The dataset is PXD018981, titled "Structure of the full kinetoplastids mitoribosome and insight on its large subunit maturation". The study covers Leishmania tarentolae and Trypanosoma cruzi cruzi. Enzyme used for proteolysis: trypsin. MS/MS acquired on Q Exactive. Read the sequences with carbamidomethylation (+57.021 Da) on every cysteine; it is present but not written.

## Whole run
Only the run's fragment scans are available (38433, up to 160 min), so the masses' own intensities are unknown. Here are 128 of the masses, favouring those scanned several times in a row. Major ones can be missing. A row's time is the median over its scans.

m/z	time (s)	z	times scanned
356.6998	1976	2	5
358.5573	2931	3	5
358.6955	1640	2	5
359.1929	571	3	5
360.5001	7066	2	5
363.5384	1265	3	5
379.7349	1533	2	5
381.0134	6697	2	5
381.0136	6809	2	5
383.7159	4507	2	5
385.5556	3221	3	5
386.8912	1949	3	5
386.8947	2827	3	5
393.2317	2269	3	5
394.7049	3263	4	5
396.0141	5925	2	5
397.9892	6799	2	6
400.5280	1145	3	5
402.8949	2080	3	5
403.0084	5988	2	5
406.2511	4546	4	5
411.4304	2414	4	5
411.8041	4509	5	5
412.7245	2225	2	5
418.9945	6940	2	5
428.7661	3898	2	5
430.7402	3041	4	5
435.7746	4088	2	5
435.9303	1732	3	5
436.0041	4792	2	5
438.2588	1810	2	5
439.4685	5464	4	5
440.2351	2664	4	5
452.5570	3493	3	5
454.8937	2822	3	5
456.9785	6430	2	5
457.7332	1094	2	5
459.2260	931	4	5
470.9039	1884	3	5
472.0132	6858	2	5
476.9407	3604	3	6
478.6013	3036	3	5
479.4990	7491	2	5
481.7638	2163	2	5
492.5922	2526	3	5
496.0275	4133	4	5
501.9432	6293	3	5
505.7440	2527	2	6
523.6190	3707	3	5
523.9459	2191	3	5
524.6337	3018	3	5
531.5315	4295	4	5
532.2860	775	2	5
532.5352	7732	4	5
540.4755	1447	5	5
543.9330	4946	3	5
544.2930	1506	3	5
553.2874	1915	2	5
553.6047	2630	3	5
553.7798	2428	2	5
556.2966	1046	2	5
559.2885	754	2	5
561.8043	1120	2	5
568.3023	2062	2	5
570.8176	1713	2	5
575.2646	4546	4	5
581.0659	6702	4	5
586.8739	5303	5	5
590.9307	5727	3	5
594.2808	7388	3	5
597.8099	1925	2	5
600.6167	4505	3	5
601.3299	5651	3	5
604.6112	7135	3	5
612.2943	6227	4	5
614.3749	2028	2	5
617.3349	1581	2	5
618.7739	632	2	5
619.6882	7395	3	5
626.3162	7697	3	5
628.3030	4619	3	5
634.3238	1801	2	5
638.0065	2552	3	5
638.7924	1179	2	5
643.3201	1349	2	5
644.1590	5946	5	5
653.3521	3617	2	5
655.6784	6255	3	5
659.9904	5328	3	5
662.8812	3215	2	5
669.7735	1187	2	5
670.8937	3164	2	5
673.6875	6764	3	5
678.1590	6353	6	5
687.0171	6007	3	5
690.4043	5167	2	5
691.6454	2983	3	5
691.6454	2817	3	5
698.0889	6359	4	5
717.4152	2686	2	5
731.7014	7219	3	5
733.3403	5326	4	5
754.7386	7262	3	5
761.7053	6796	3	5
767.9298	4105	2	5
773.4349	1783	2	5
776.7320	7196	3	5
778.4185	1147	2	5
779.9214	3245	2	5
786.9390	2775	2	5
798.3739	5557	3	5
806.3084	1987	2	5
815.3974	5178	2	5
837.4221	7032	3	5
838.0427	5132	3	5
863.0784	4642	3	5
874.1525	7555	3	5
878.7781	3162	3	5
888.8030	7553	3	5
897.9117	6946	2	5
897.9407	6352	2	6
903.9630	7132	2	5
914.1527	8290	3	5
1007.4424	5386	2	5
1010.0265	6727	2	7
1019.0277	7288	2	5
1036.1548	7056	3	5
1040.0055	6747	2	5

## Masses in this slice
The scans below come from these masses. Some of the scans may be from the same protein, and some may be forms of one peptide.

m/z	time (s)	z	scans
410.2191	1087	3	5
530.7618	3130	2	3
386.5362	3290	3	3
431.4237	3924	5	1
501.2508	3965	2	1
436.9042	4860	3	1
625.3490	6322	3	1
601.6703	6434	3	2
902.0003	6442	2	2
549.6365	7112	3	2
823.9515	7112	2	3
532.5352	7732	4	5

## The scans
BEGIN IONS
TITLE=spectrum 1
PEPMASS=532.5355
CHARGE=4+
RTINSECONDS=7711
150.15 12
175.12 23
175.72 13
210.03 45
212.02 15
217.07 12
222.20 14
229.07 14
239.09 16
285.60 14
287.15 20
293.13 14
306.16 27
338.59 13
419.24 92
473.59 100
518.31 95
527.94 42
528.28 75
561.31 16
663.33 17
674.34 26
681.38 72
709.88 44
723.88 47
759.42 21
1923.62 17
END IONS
Peptide: FRPFDRVEKDGVYVLMR
Match probability: 90%
Source protein: Uncharacterized protein (ECC02_008616, A0A7J6XVE9, Trypanosoma cruzi)
Peaks accounted for: {"y(1) +R": 175.12, "y(2) +M": 306.16, "y(3) +L": 419.24, "y(4) +V": 518.31, "y(5) +Y": 681.38, "b(5)": 663.33, "b(11)++": 674.34, "b(12)++ +V": 723.88, "b(2)-NH3": 287.15, "precursor-NH3++++": 528.28}

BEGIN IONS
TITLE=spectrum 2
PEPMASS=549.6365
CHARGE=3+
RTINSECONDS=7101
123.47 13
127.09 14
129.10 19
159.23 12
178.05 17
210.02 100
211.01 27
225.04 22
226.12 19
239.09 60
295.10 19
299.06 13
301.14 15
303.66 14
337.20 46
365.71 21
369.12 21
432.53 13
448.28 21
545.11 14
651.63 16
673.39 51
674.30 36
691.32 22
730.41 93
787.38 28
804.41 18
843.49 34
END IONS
Peptide: LFCNVGLLGPQVTTK
Match probability: 90%
Source protein: Uncharacterized protein (ECC02_008616, A0A7J6XVE9, Trypanosoma cruzi)
Peaks accounted for: {"y(4)": 448.28, "y(6) +PQ": 673.39, "y(6)++": 337.20, "y(7) +G": 730.41, "y(7)++": 365.71, "y(8) +L": 843.49, "b(6)": 691.32, "b(7) +L": 804.41, "y(1)-H2O": 129.10, "b(6)-NH3": 674.30, "b(7)-NH3": 787.38, "internal PQ": 226.12}

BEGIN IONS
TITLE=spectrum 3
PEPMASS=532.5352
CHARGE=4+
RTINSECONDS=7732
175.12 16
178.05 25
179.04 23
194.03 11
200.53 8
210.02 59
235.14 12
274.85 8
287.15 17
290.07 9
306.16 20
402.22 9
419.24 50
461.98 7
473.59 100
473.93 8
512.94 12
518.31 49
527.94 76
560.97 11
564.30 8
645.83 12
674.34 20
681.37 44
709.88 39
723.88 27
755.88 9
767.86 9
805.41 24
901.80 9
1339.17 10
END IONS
Same precursor as scan 1 and at about the same time. Shared peaks include scan 1's b(11)++, b(12)++, y(1), y(2), y(3), y(4) and y(5).
Peptide: FRPFDRVEKDGVYVLMR
Match probability: 90%
Source protein: Uncharacterized protein (ECC02_008616, A0A7J6XVE9, Trypanosoma cruzi)
Peaks accounted for: {"y(1) +R": 175.12, "y(2) +M": 306.16, "y(3) +L": 419.24, "y(4) +V": 518.31, "y(5) +Y": 681.37, "b(10)++": 645.83, "b(11)++ +G": 674.34, "b(12)++ +V": 723.88, "b(13)++ +Y": 805.41, "y(3)-NH3": 402.22, "b(2)-NH3": 287.15}

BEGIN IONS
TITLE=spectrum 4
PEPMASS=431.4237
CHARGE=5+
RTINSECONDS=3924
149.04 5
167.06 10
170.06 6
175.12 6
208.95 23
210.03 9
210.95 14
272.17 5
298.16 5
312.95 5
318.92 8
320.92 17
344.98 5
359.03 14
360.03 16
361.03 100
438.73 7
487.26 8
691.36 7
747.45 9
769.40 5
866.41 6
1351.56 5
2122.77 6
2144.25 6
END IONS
Peptide: WKPYRYATNPANTSKAER
Match probability: 60%
Lower-ranked matches: something else (confidence 40%)
Source protein: Uncharacterized protein (ECC02_008616, A0A7J6XVE9, Trypanosoma cruzi), if the peptide is right
Peaks accounted for: {"y(1) +R": 175.12, "y(6)": 691.36, "y(8)++ +AN": 438.73, "y(9)++ +P": 487.26, "b(2)-NH3": 298.16}

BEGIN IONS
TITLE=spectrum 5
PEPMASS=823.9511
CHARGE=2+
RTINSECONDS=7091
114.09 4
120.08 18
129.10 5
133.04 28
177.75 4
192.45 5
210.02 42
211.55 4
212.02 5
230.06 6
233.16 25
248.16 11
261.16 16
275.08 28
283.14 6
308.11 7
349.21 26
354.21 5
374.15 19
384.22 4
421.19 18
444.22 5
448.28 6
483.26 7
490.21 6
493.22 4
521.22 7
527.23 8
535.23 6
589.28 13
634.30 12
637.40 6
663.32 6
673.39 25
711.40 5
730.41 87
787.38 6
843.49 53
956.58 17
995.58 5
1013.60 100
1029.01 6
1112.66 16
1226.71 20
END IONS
Same neutral mass as scan 2, at another charge and at about the same time. Recurring here: scan 2's y(4), y(6), y(7) and y(8).
Peptide: LFCNVGLLGPQVTTK
Match probability: 99%
Source protein: Uncharacterized protein (ECC02_008616, A0A7J6XVE9, Trypanosoma cruzi)
Peaks accounted for: {"y(2) +TK": 248.16, "y(3) +T": 349.21, "y(4) +V": 448.28, "y(6) +PQ": 673.39, "y(7) +G": 730.41, "y(8) +L": 843.49, "y(9) +L": 956.58, "y(10) +G": 1013.60, "y(11) +V": 1112.66, "y(12) +N": 1226.71, "b(2) +LF": 261.16, "b(3) +C": 421.19, "b(4) +N": 535.23, "b(5) +V": 634.30, "y(1)-H2O": 129.10, "y(10)-H2O": 995.58, "b(7)-NH3": 787.38, "a(2)": 233.16, "internal CN": 275.08, "internal GPQ": 283.14, "internal FC": 308.11, "internal CNV": 374.15, "internal NVGL": 384.22, "internal FCNV": 521.22, "immonium F": 120.08, "immonium C(cam)": 133.04}

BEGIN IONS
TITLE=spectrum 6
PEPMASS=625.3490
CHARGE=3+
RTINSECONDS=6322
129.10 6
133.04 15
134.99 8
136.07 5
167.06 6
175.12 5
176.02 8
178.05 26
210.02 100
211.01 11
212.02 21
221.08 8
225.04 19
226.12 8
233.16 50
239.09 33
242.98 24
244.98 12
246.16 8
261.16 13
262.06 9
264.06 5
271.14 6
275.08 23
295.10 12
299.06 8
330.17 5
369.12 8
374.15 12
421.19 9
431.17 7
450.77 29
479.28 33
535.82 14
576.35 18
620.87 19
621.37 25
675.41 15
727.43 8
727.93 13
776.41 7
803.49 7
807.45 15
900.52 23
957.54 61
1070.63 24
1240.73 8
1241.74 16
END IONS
Relative to scan 2, the neutral mass is about 227.14 Da heavier. Moved by the same mass, divided by the ion's charge: scan 2's y(4) to 675.41 (y(6) here), y(6) to 900.52 (y(8) here), y(6)++ to 450.77 (y(8)++ here), y(7) to 957.54 (y(9) here), y(7)++ to 479.28 (y(9)++ here).
Peptide: LFCNVGLLGPQVTTKAR
Match probability: 99%
Source protein: Uncharacterized protein (ECC02_008616, A0A7J6XVE9, Trypanosoma cruzi)
Peaks accounted for: {"y(1) +R": 175.12, "y(2) +A": 246.16, "y(5) +TTK": 576.35, "y(6) +V": 675.41, "y(7) +Q": 803.49, "y(8) +P": 900.52, "y(8)++": 450.77, "y(9) +G": 957.54, "y(9)++": 479.28, "y(10) +L": 1070.63, "y(10)++": 535.82, "y(12) +GL": 1240.73, "y(12)++": 620.87, "y(14)++ +NV": 727.43, "y(15)++ +C": 807.45, "b(2) +LF": 261.16, "b(3) +C": 421.19, "a(2)": 233.16, "internal PQ": 226.12, "internal NVG": 271.14, "internal CN": 275.08, "internal CNV": 374.15, "internal CNVG": 431.17, "immonium C(cam)": 133.04, "y(12)++ M+1": 621.37, "y(14)++ M+1": 727.93}

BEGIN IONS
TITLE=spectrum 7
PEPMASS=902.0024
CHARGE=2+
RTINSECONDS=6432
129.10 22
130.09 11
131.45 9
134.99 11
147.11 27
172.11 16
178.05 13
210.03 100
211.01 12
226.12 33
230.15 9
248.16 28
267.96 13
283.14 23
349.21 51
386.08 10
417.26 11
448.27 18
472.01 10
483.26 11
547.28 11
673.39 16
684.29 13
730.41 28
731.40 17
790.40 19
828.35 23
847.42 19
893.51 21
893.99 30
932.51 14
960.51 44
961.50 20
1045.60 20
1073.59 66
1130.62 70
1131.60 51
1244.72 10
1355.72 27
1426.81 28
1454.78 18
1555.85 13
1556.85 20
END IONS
Relative to scan 2, the neutral mass is about 156.10 Da heavier. Recurring here: that scan's y(4), y(6) and y(7). Shifted by that mass: scan 2's b(6) to 847.42 (b(7) here), b(7) to 960.51 (b(8) here).
Peptide: RLFCNVGLLGPQVTTK
Match probability: 99%
Source protein: Uncharacterized protein (ECC02_008616, A0A7J6XVE9, Trypanosoma cruzi)
Peaks accounted for: {"y(1) +K": 147.11, "y(2) +T": 248.16, "y(3) +T": 349.21, "y(4) +V": 448.27, "y(6) +PQ": 673.39, "y(7) +G": 730.41, "b(3) +RLF": 417.26, "b(6) +CNV": 790.40, "b(7) +G": 847.42, "b(8) +L": 960.51, "b(9) +L": 1073.59, "b(10) +G": 1130.62, "b(12) +PQ": 1355.72, "b(13) +V": 1454.78, "b(14) +T": 1555.85, "y(1)-H2O": 129.10, "y(1)-NH3": 130.09, "y(2)-H2O": 230.15, "a(8)": 932.51, "a(9)": 1045.60, "internal PQ": 226.12, "internal GPQ": 283.14, "b(14) M+1": 1556.85}

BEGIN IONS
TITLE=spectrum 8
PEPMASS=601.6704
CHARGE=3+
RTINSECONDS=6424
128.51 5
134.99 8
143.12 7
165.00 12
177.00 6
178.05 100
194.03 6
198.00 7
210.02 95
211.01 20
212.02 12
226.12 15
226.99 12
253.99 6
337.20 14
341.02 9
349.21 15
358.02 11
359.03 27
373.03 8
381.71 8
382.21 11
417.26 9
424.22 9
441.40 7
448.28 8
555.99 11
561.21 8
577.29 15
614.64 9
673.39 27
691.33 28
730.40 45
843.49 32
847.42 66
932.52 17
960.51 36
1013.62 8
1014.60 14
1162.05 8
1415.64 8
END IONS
Same neutral mass as scan 7, at another charge and at about the same time. Recurring here: that scan's b(3), b(7), b(8), y(3), y(4), y(6) and y(7).
Peptide: RLFCNVGLLGPQVTTK
Match probability: 99%
Source protein: Uncharacterized protein (ECC02_008616, A0A7J6XVE9, Trypanosoma cruzi)
Peaks accounted for: {"y(3) +TTK": 349.21, "y(4) +V": 448.28, "y(6) +PQ": 673.39, "y(6)++": 337.20, "y(7) +G": 730.40, "y(8) +L": 843.49, "b(3) +RLF": 417.26, "b(4) +C": 577.29, "b(5) +N": 691.33, "b(7) +VG": 847.42, "b(7)++": 424.22, "b(8) +L": 960.51, "a(8)": 932.52, "internal GPQV": 382.21}

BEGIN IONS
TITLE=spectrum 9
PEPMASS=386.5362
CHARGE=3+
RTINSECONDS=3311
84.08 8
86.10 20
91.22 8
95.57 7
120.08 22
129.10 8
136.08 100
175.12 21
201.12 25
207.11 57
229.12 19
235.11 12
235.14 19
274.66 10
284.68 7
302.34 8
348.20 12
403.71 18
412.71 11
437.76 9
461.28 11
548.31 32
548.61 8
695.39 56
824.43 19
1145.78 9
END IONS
Peptide: AYVEFSASKR
Match probability: 99%
Source protein: Uncharacterized protein (ECC02_008616, A0A7J6XVE9, Trypanosoma cruzi)
Peaks accounted for: {"y(1) +R": 175.12, "y(4) +ASK": 461.28, "y(5) +S": 548.31, "y(5)++": 274.66, "y(6) +F": 695.39, "y(6)++": 348.20, "y(7) +E": 824.43, "y(7)++": 412.71, "b(2) +AY": 235.11, "y(7)-H2O++": 403.71, "a(2)": 207.11, "internal VE-CO": 201.12, "internal VE": 229.12, "immonium K-NH3": 84.08, "immonium F": 120.08, "immonium Y": 136.08}

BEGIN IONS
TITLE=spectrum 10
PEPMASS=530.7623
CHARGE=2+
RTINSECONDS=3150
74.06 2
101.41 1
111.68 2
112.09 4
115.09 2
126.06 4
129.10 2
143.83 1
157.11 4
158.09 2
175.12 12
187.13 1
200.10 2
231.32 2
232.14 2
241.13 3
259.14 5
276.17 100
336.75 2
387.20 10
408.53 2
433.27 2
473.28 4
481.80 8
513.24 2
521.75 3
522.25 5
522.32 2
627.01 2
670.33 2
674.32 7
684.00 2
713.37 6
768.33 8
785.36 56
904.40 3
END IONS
Peptide: RTEPWDTR
Match probability: 99%
Source protein: Uncharacterized protein (ECC02_008616, A0A7J6XVE9, Trypanosoma cruzi)
Peaks accounted for: {"y(1) +R": 175.12, "y(2) +T": 276.17, "y(5) +PWD": 674.32, "b(3) +RTE": 387.20, "b(5) +PW": 670.33, "b(6) +D": 785.36, "y(1)-H2O": 157.11, "y(1)-NH3": 158.09, "y(2)-NH3": 259.14, "b(2)-NH3": 241.13, "b(6)-NH3": 768.33, "precursor-H2O++": 521.75, "precursor-NH3++": 522.25, "immonium T": 74.06, "immonium R-NH3": 112.09}

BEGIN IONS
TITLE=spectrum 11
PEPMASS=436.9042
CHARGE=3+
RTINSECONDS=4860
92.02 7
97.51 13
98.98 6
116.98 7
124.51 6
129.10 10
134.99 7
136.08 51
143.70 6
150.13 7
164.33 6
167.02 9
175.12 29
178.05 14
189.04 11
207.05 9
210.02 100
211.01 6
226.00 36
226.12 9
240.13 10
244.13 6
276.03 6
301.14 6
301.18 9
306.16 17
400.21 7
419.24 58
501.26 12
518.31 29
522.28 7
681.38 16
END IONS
Against scan 3, this peptide measures about 818.42 Da lighter. The peaks in common include that scan's y(1), y(2), y(3), y(4) and y(5).
Peptide: VEKDGVYVLMR
Match probability: 99%
Source protein: Uncharacterized protein (ECC02_008616, A0A7J6XVE9, Trypanosoma cruzi)
Peaks accounted for: {"y(1) +R": 175.12, "y(2) +M": 306.16, "y(3) +L": 419.24, "y(4) +V": 518.31, "y(5) +Y": 681.38, "immonium Y": 136.08}

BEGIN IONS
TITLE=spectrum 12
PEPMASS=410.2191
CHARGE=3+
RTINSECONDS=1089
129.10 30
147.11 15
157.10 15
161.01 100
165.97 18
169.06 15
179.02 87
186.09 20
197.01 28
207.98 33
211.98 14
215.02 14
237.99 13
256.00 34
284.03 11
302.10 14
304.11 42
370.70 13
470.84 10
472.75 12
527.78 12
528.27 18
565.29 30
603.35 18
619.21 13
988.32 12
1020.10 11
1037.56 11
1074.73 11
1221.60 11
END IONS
Peptide: VGQGFHEKAQK
Match probability: 95%
Source protein: Uncharacterized protein (ECC02_008616, A0A7J6XVE9, Trypanosoma cruzi)
Peaks accounted for: {"y(1) +K": 147.11, "y(5)": 603.35, "y(6)++ +H": 370.70, "y(8)++ +GF": 472.75, "y(10)++ +GQ": 565.29, "b(2) +VG": 157.10, "y(9)-H2O++": 527.78, "y(9)-NH3++": 528.27, "a(2)": 129.10}

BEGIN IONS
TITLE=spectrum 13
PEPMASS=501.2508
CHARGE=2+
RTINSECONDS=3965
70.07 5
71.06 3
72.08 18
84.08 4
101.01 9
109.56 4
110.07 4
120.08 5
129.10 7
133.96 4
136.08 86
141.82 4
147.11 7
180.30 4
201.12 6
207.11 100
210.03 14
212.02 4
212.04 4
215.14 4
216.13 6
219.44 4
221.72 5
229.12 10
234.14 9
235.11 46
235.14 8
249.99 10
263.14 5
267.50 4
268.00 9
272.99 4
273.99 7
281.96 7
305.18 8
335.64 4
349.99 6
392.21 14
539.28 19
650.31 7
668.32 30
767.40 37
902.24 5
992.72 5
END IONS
Compared with scan 9, this peptide measures about 156.10 Da lighter. Shared peaks include scan 9's b(2). Shifted by that mass: scan 9's y(4) to 305.18 (y(3) here), y(5) to 392.21 (y(4) here), y(6) to 539.28 (y(5) here), y(7) to 668.32 (y(6) here).
Peptide: AYVEFSASK
Match probability: 99%
Source protein: Uncharacterized protein (ECC02_008616, A0A7J6XVE9, Trypanosoma cruzi)
Peaks accounted for: {"y(1) +K": 147.11, "y(2) +S": 234.14, "y(3) +A": 305.18, "y(4) +S": 392.21, "y(5) +F": 539.28, "y(6) +E": 668.32, "y(7) +V": 767.40, "b(2) +AY": 235.11, "y(1)-H2O": 129.10, "y(2)-H2O": 216.13, "a(2)": 207.11, "internal VE-CO": 201.12, "internal VE": 229.12, "internal YV-CO": 235.14, "internal YV": 263.14, "immonium V": 72.08, "immonium K-NH3": 84.08, "immonium F": 120.08, "immonium Y": 136.08}

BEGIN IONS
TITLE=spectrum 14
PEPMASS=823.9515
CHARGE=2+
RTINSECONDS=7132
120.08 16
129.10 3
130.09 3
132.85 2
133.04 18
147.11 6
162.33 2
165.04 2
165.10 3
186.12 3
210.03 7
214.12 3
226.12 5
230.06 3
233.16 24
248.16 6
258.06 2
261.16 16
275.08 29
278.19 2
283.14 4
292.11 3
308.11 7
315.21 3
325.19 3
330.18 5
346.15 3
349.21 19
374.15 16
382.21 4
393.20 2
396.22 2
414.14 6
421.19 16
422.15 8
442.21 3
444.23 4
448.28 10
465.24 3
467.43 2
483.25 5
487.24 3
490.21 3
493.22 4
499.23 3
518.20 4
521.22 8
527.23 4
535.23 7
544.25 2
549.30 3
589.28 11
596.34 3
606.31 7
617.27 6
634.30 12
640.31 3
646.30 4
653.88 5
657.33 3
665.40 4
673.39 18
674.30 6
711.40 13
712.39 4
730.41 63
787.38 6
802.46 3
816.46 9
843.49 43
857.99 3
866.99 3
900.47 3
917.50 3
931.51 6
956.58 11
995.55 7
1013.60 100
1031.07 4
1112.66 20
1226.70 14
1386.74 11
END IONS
Same neutral mass as scan 2, at another charge. Shared peaks include that scan's y(4), y(6), y(7) and y(8).
Peptide: LFCNVGLLGPQVTTK
Match probability: 99%
Source protein: Uncharacterized protein (ECC02_008616, A0A7J6XVE9, Trypanosoma cruzi)
Peaks accounted for: {"y(1) +K": 147.11, "y(2) +T": 248.16, "y(3) +T": 349.21, "y(4) +V": 448.28, "y(6) +PQ": 673.39, "y(7) +G": 730.41, "y(8) +L": 843.49, "y(9) +L": 956.58, "y(10) +G": 1013.60, "y(11) +V": 1112.66, "y(12) +N": 1226.70, "y(13) +C": 1386.74, "b(2) +LF": 261.16, "b(3) +C": 421.19, "b(4) +N": 535.23, "b(5) +V": 634.30, "y(1)-H2O": 129.10, "y(1)-NH3": 130.09, "b(4)-NH3": 518.20, "b(5)-NH3": 617.27, "b(6)-NH3": 674.30, "b(7)-NH3": 787.38, "b(8)-NH3": 900.47, "a(2)": 233.16, "a(3)": 393.20, "a(5)": 606.31, "internal NV-CO": 186.12, "internal NV": 214.12, "internal PQ": 226.12, "internal CN": 275.08, "internal GPQ": 283.14, "internal FC": 308.11, "internal PQV": 325.19, "internal CNV": 374.15, "internal GPQV": 382.21, "internal LGPQ": 396.22, "internal FCN": 422.15, "internal FCNV": 521.22, "immonium F": 120.08, "immonium C(cam)": 133.04}

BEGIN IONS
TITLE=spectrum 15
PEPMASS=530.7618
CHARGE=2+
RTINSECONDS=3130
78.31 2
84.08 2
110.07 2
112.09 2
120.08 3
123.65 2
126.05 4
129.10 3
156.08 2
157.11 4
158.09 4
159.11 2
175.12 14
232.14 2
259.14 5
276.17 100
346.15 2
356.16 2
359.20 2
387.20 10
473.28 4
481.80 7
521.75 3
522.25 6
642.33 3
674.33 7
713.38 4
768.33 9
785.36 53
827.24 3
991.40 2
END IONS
The same precursor as scan 10 and at about the same time. The peaks in common include that scan's b(3), b(6), y(1), y(2) and y(5).
Peptide: RTEPWDTR
Match probability: 90%
Source protein: Uncharacterized protein (ECC02_008616, A0A7J6XVE9, Trypanosoma cruzi)
Peaks accounted for: {"y(1) +R": 175.12, "y(2) +T": 276.17, "y(5) +PWD": 674.33, "b(3) +RTE": 387.20, "b(6) +PWD": 785.36, "y(1)-H2O": 157.11, "y(1)-NH3": 158.09, "y(2)-NH3": 259.14, "b(6)-NH3": 768.33, "a(3)": 359.20, "precursor-H2O++": 521.75, "immonium R-NH3": 112.09}

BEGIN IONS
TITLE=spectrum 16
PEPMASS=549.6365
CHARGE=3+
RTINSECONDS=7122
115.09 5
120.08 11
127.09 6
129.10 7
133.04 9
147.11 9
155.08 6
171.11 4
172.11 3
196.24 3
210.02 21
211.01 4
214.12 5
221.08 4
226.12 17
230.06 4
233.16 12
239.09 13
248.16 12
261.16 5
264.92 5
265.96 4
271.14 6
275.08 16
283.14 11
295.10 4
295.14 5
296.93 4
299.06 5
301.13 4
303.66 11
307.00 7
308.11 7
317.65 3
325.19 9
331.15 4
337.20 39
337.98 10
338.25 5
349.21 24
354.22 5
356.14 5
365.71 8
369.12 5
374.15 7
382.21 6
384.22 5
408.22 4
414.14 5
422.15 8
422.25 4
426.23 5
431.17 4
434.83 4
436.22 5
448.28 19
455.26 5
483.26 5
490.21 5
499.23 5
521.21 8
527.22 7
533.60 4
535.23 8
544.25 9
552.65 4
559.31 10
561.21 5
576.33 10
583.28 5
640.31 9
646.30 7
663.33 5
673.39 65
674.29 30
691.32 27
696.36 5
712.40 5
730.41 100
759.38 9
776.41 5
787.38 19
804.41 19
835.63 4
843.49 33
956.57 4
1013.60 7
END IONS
The same precursor as scan 2 and at about the same time. The peaks in common include scan 2's b(6), b(7), y(4), y(6), y(6)++, y(7), y(7)++ and y(8).
Peptide: LFCNVGLLGPQVTTK
Match probability: 99%
Source protein: Uncharacterized protein (ECC02_008616, A0A7J6XVE9, Trypanosoma cruzi)
Peaks accounted for: {"y(1) +K": 147.11, "y(2) +T": 248.16, "y(3) +T": 349.21, "y(4) +V": 448.28, "y(5) +Q": 576.33, "y(6) +P": 673.39, "y(6)++": 337.20, "y(7) +G": 730.41, "y(7)++": 365.71, "y(8) +L": 843.49, "y(8)++": 422.25, "y(9) +L": 956.57, "y(10) +G": 1013.60, "b(2) +LF": 261.16, "b(4) +CN": 535.23, "b(6) +VG": 691.32, "b(7) +L": 804.41, "y(1)-H2O": 129.10, "y(5)-NH3": 559.31, "y(7)-H2O": 712.40, "b(6)-NH3": 674.29, "b(7)-NH3": 787.38, "a(2)": 233.16, "a(6)": 663.33, "a(7)": 776.41, "internal GP-CO": 127.09, "internal GP": 155.08, "internal GL": 171.11, "internal NV": 214.12, "internal PQ": 226.12, "internal NVG": 271.14, "internal CN": 275.08, "internal GPQ": 283.14, "internal FC": 308.11, "internal PQV": 325.19, "internal CNV": 374.15, "internal GPQV": 382.21, "internal NVGL": 384.22, "internal FCN": 422.15, "internal PQVT": 426.23, "internal CNVG": 431.17, "internal FCNV": 521.21, "immonium F": 120.08, "immonium C(cam)": 133.04}

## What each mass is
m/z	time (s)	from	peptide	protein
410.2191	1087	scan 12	VGQGFHEKAQK	Uncharacterized protein (A0A7J6XVE9)
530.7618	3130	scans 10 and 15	RTEPWDTR	Uncharacterized protein (A0A7J6XVE9)
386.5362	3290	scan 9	AYVEFSASKR	Uncharacterized protein (A0A7J6XVE9)
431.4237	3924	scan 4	WKPYRYATNPANTSKAER (uncertain)	Uncharacterized protein (A0A7J6XVE9), if the peptide is right
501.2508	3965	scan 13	AYVEFSASK	Uncharacterized protein (A0A7J6XVE9)
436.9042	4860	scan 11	VEKDGVYVLMR	Uncharacterized protein (A0A7J6XVE9)
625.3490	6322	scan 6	LFCNVGLLGPQVTTKAR	Uncharacterized protein (A0A7J6XVE9)
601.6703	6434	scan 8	RLFCNVGLLGPQVTTK	Uncharacterized protein (A0A7J6XVE9)
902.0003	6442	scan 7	RLFCNVGLLGPQVTTK	Uncharacterized protein (A0A7J6XVE9)
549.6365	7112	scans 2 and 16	LFCNVGLLGPQVTTK	Uncharacterized protein (A0A7J6XVE9)
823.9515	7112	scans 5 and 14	LFCNVGLLGPQVTTK	Uncharacterized protein (A0A7J6XVE9)
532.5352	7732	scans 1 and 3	FRPFDRVEKDGVYVLMR	Uncharacterized protein (A0A7J6XVE9)

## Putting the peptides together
- Scans 1, 2, 3, 5, 6, 7, 8, 9, 10, 11, 12, 13, 14, 15 and 16: 9 peptides of Uncharacterized protein (ECC02_008616, A0A7J6XVE9, Trypanosoma cruzi). These scans cover residues 110-120, 139-172 and 191-208 of its 241 residues. Scan 4 may belong here too.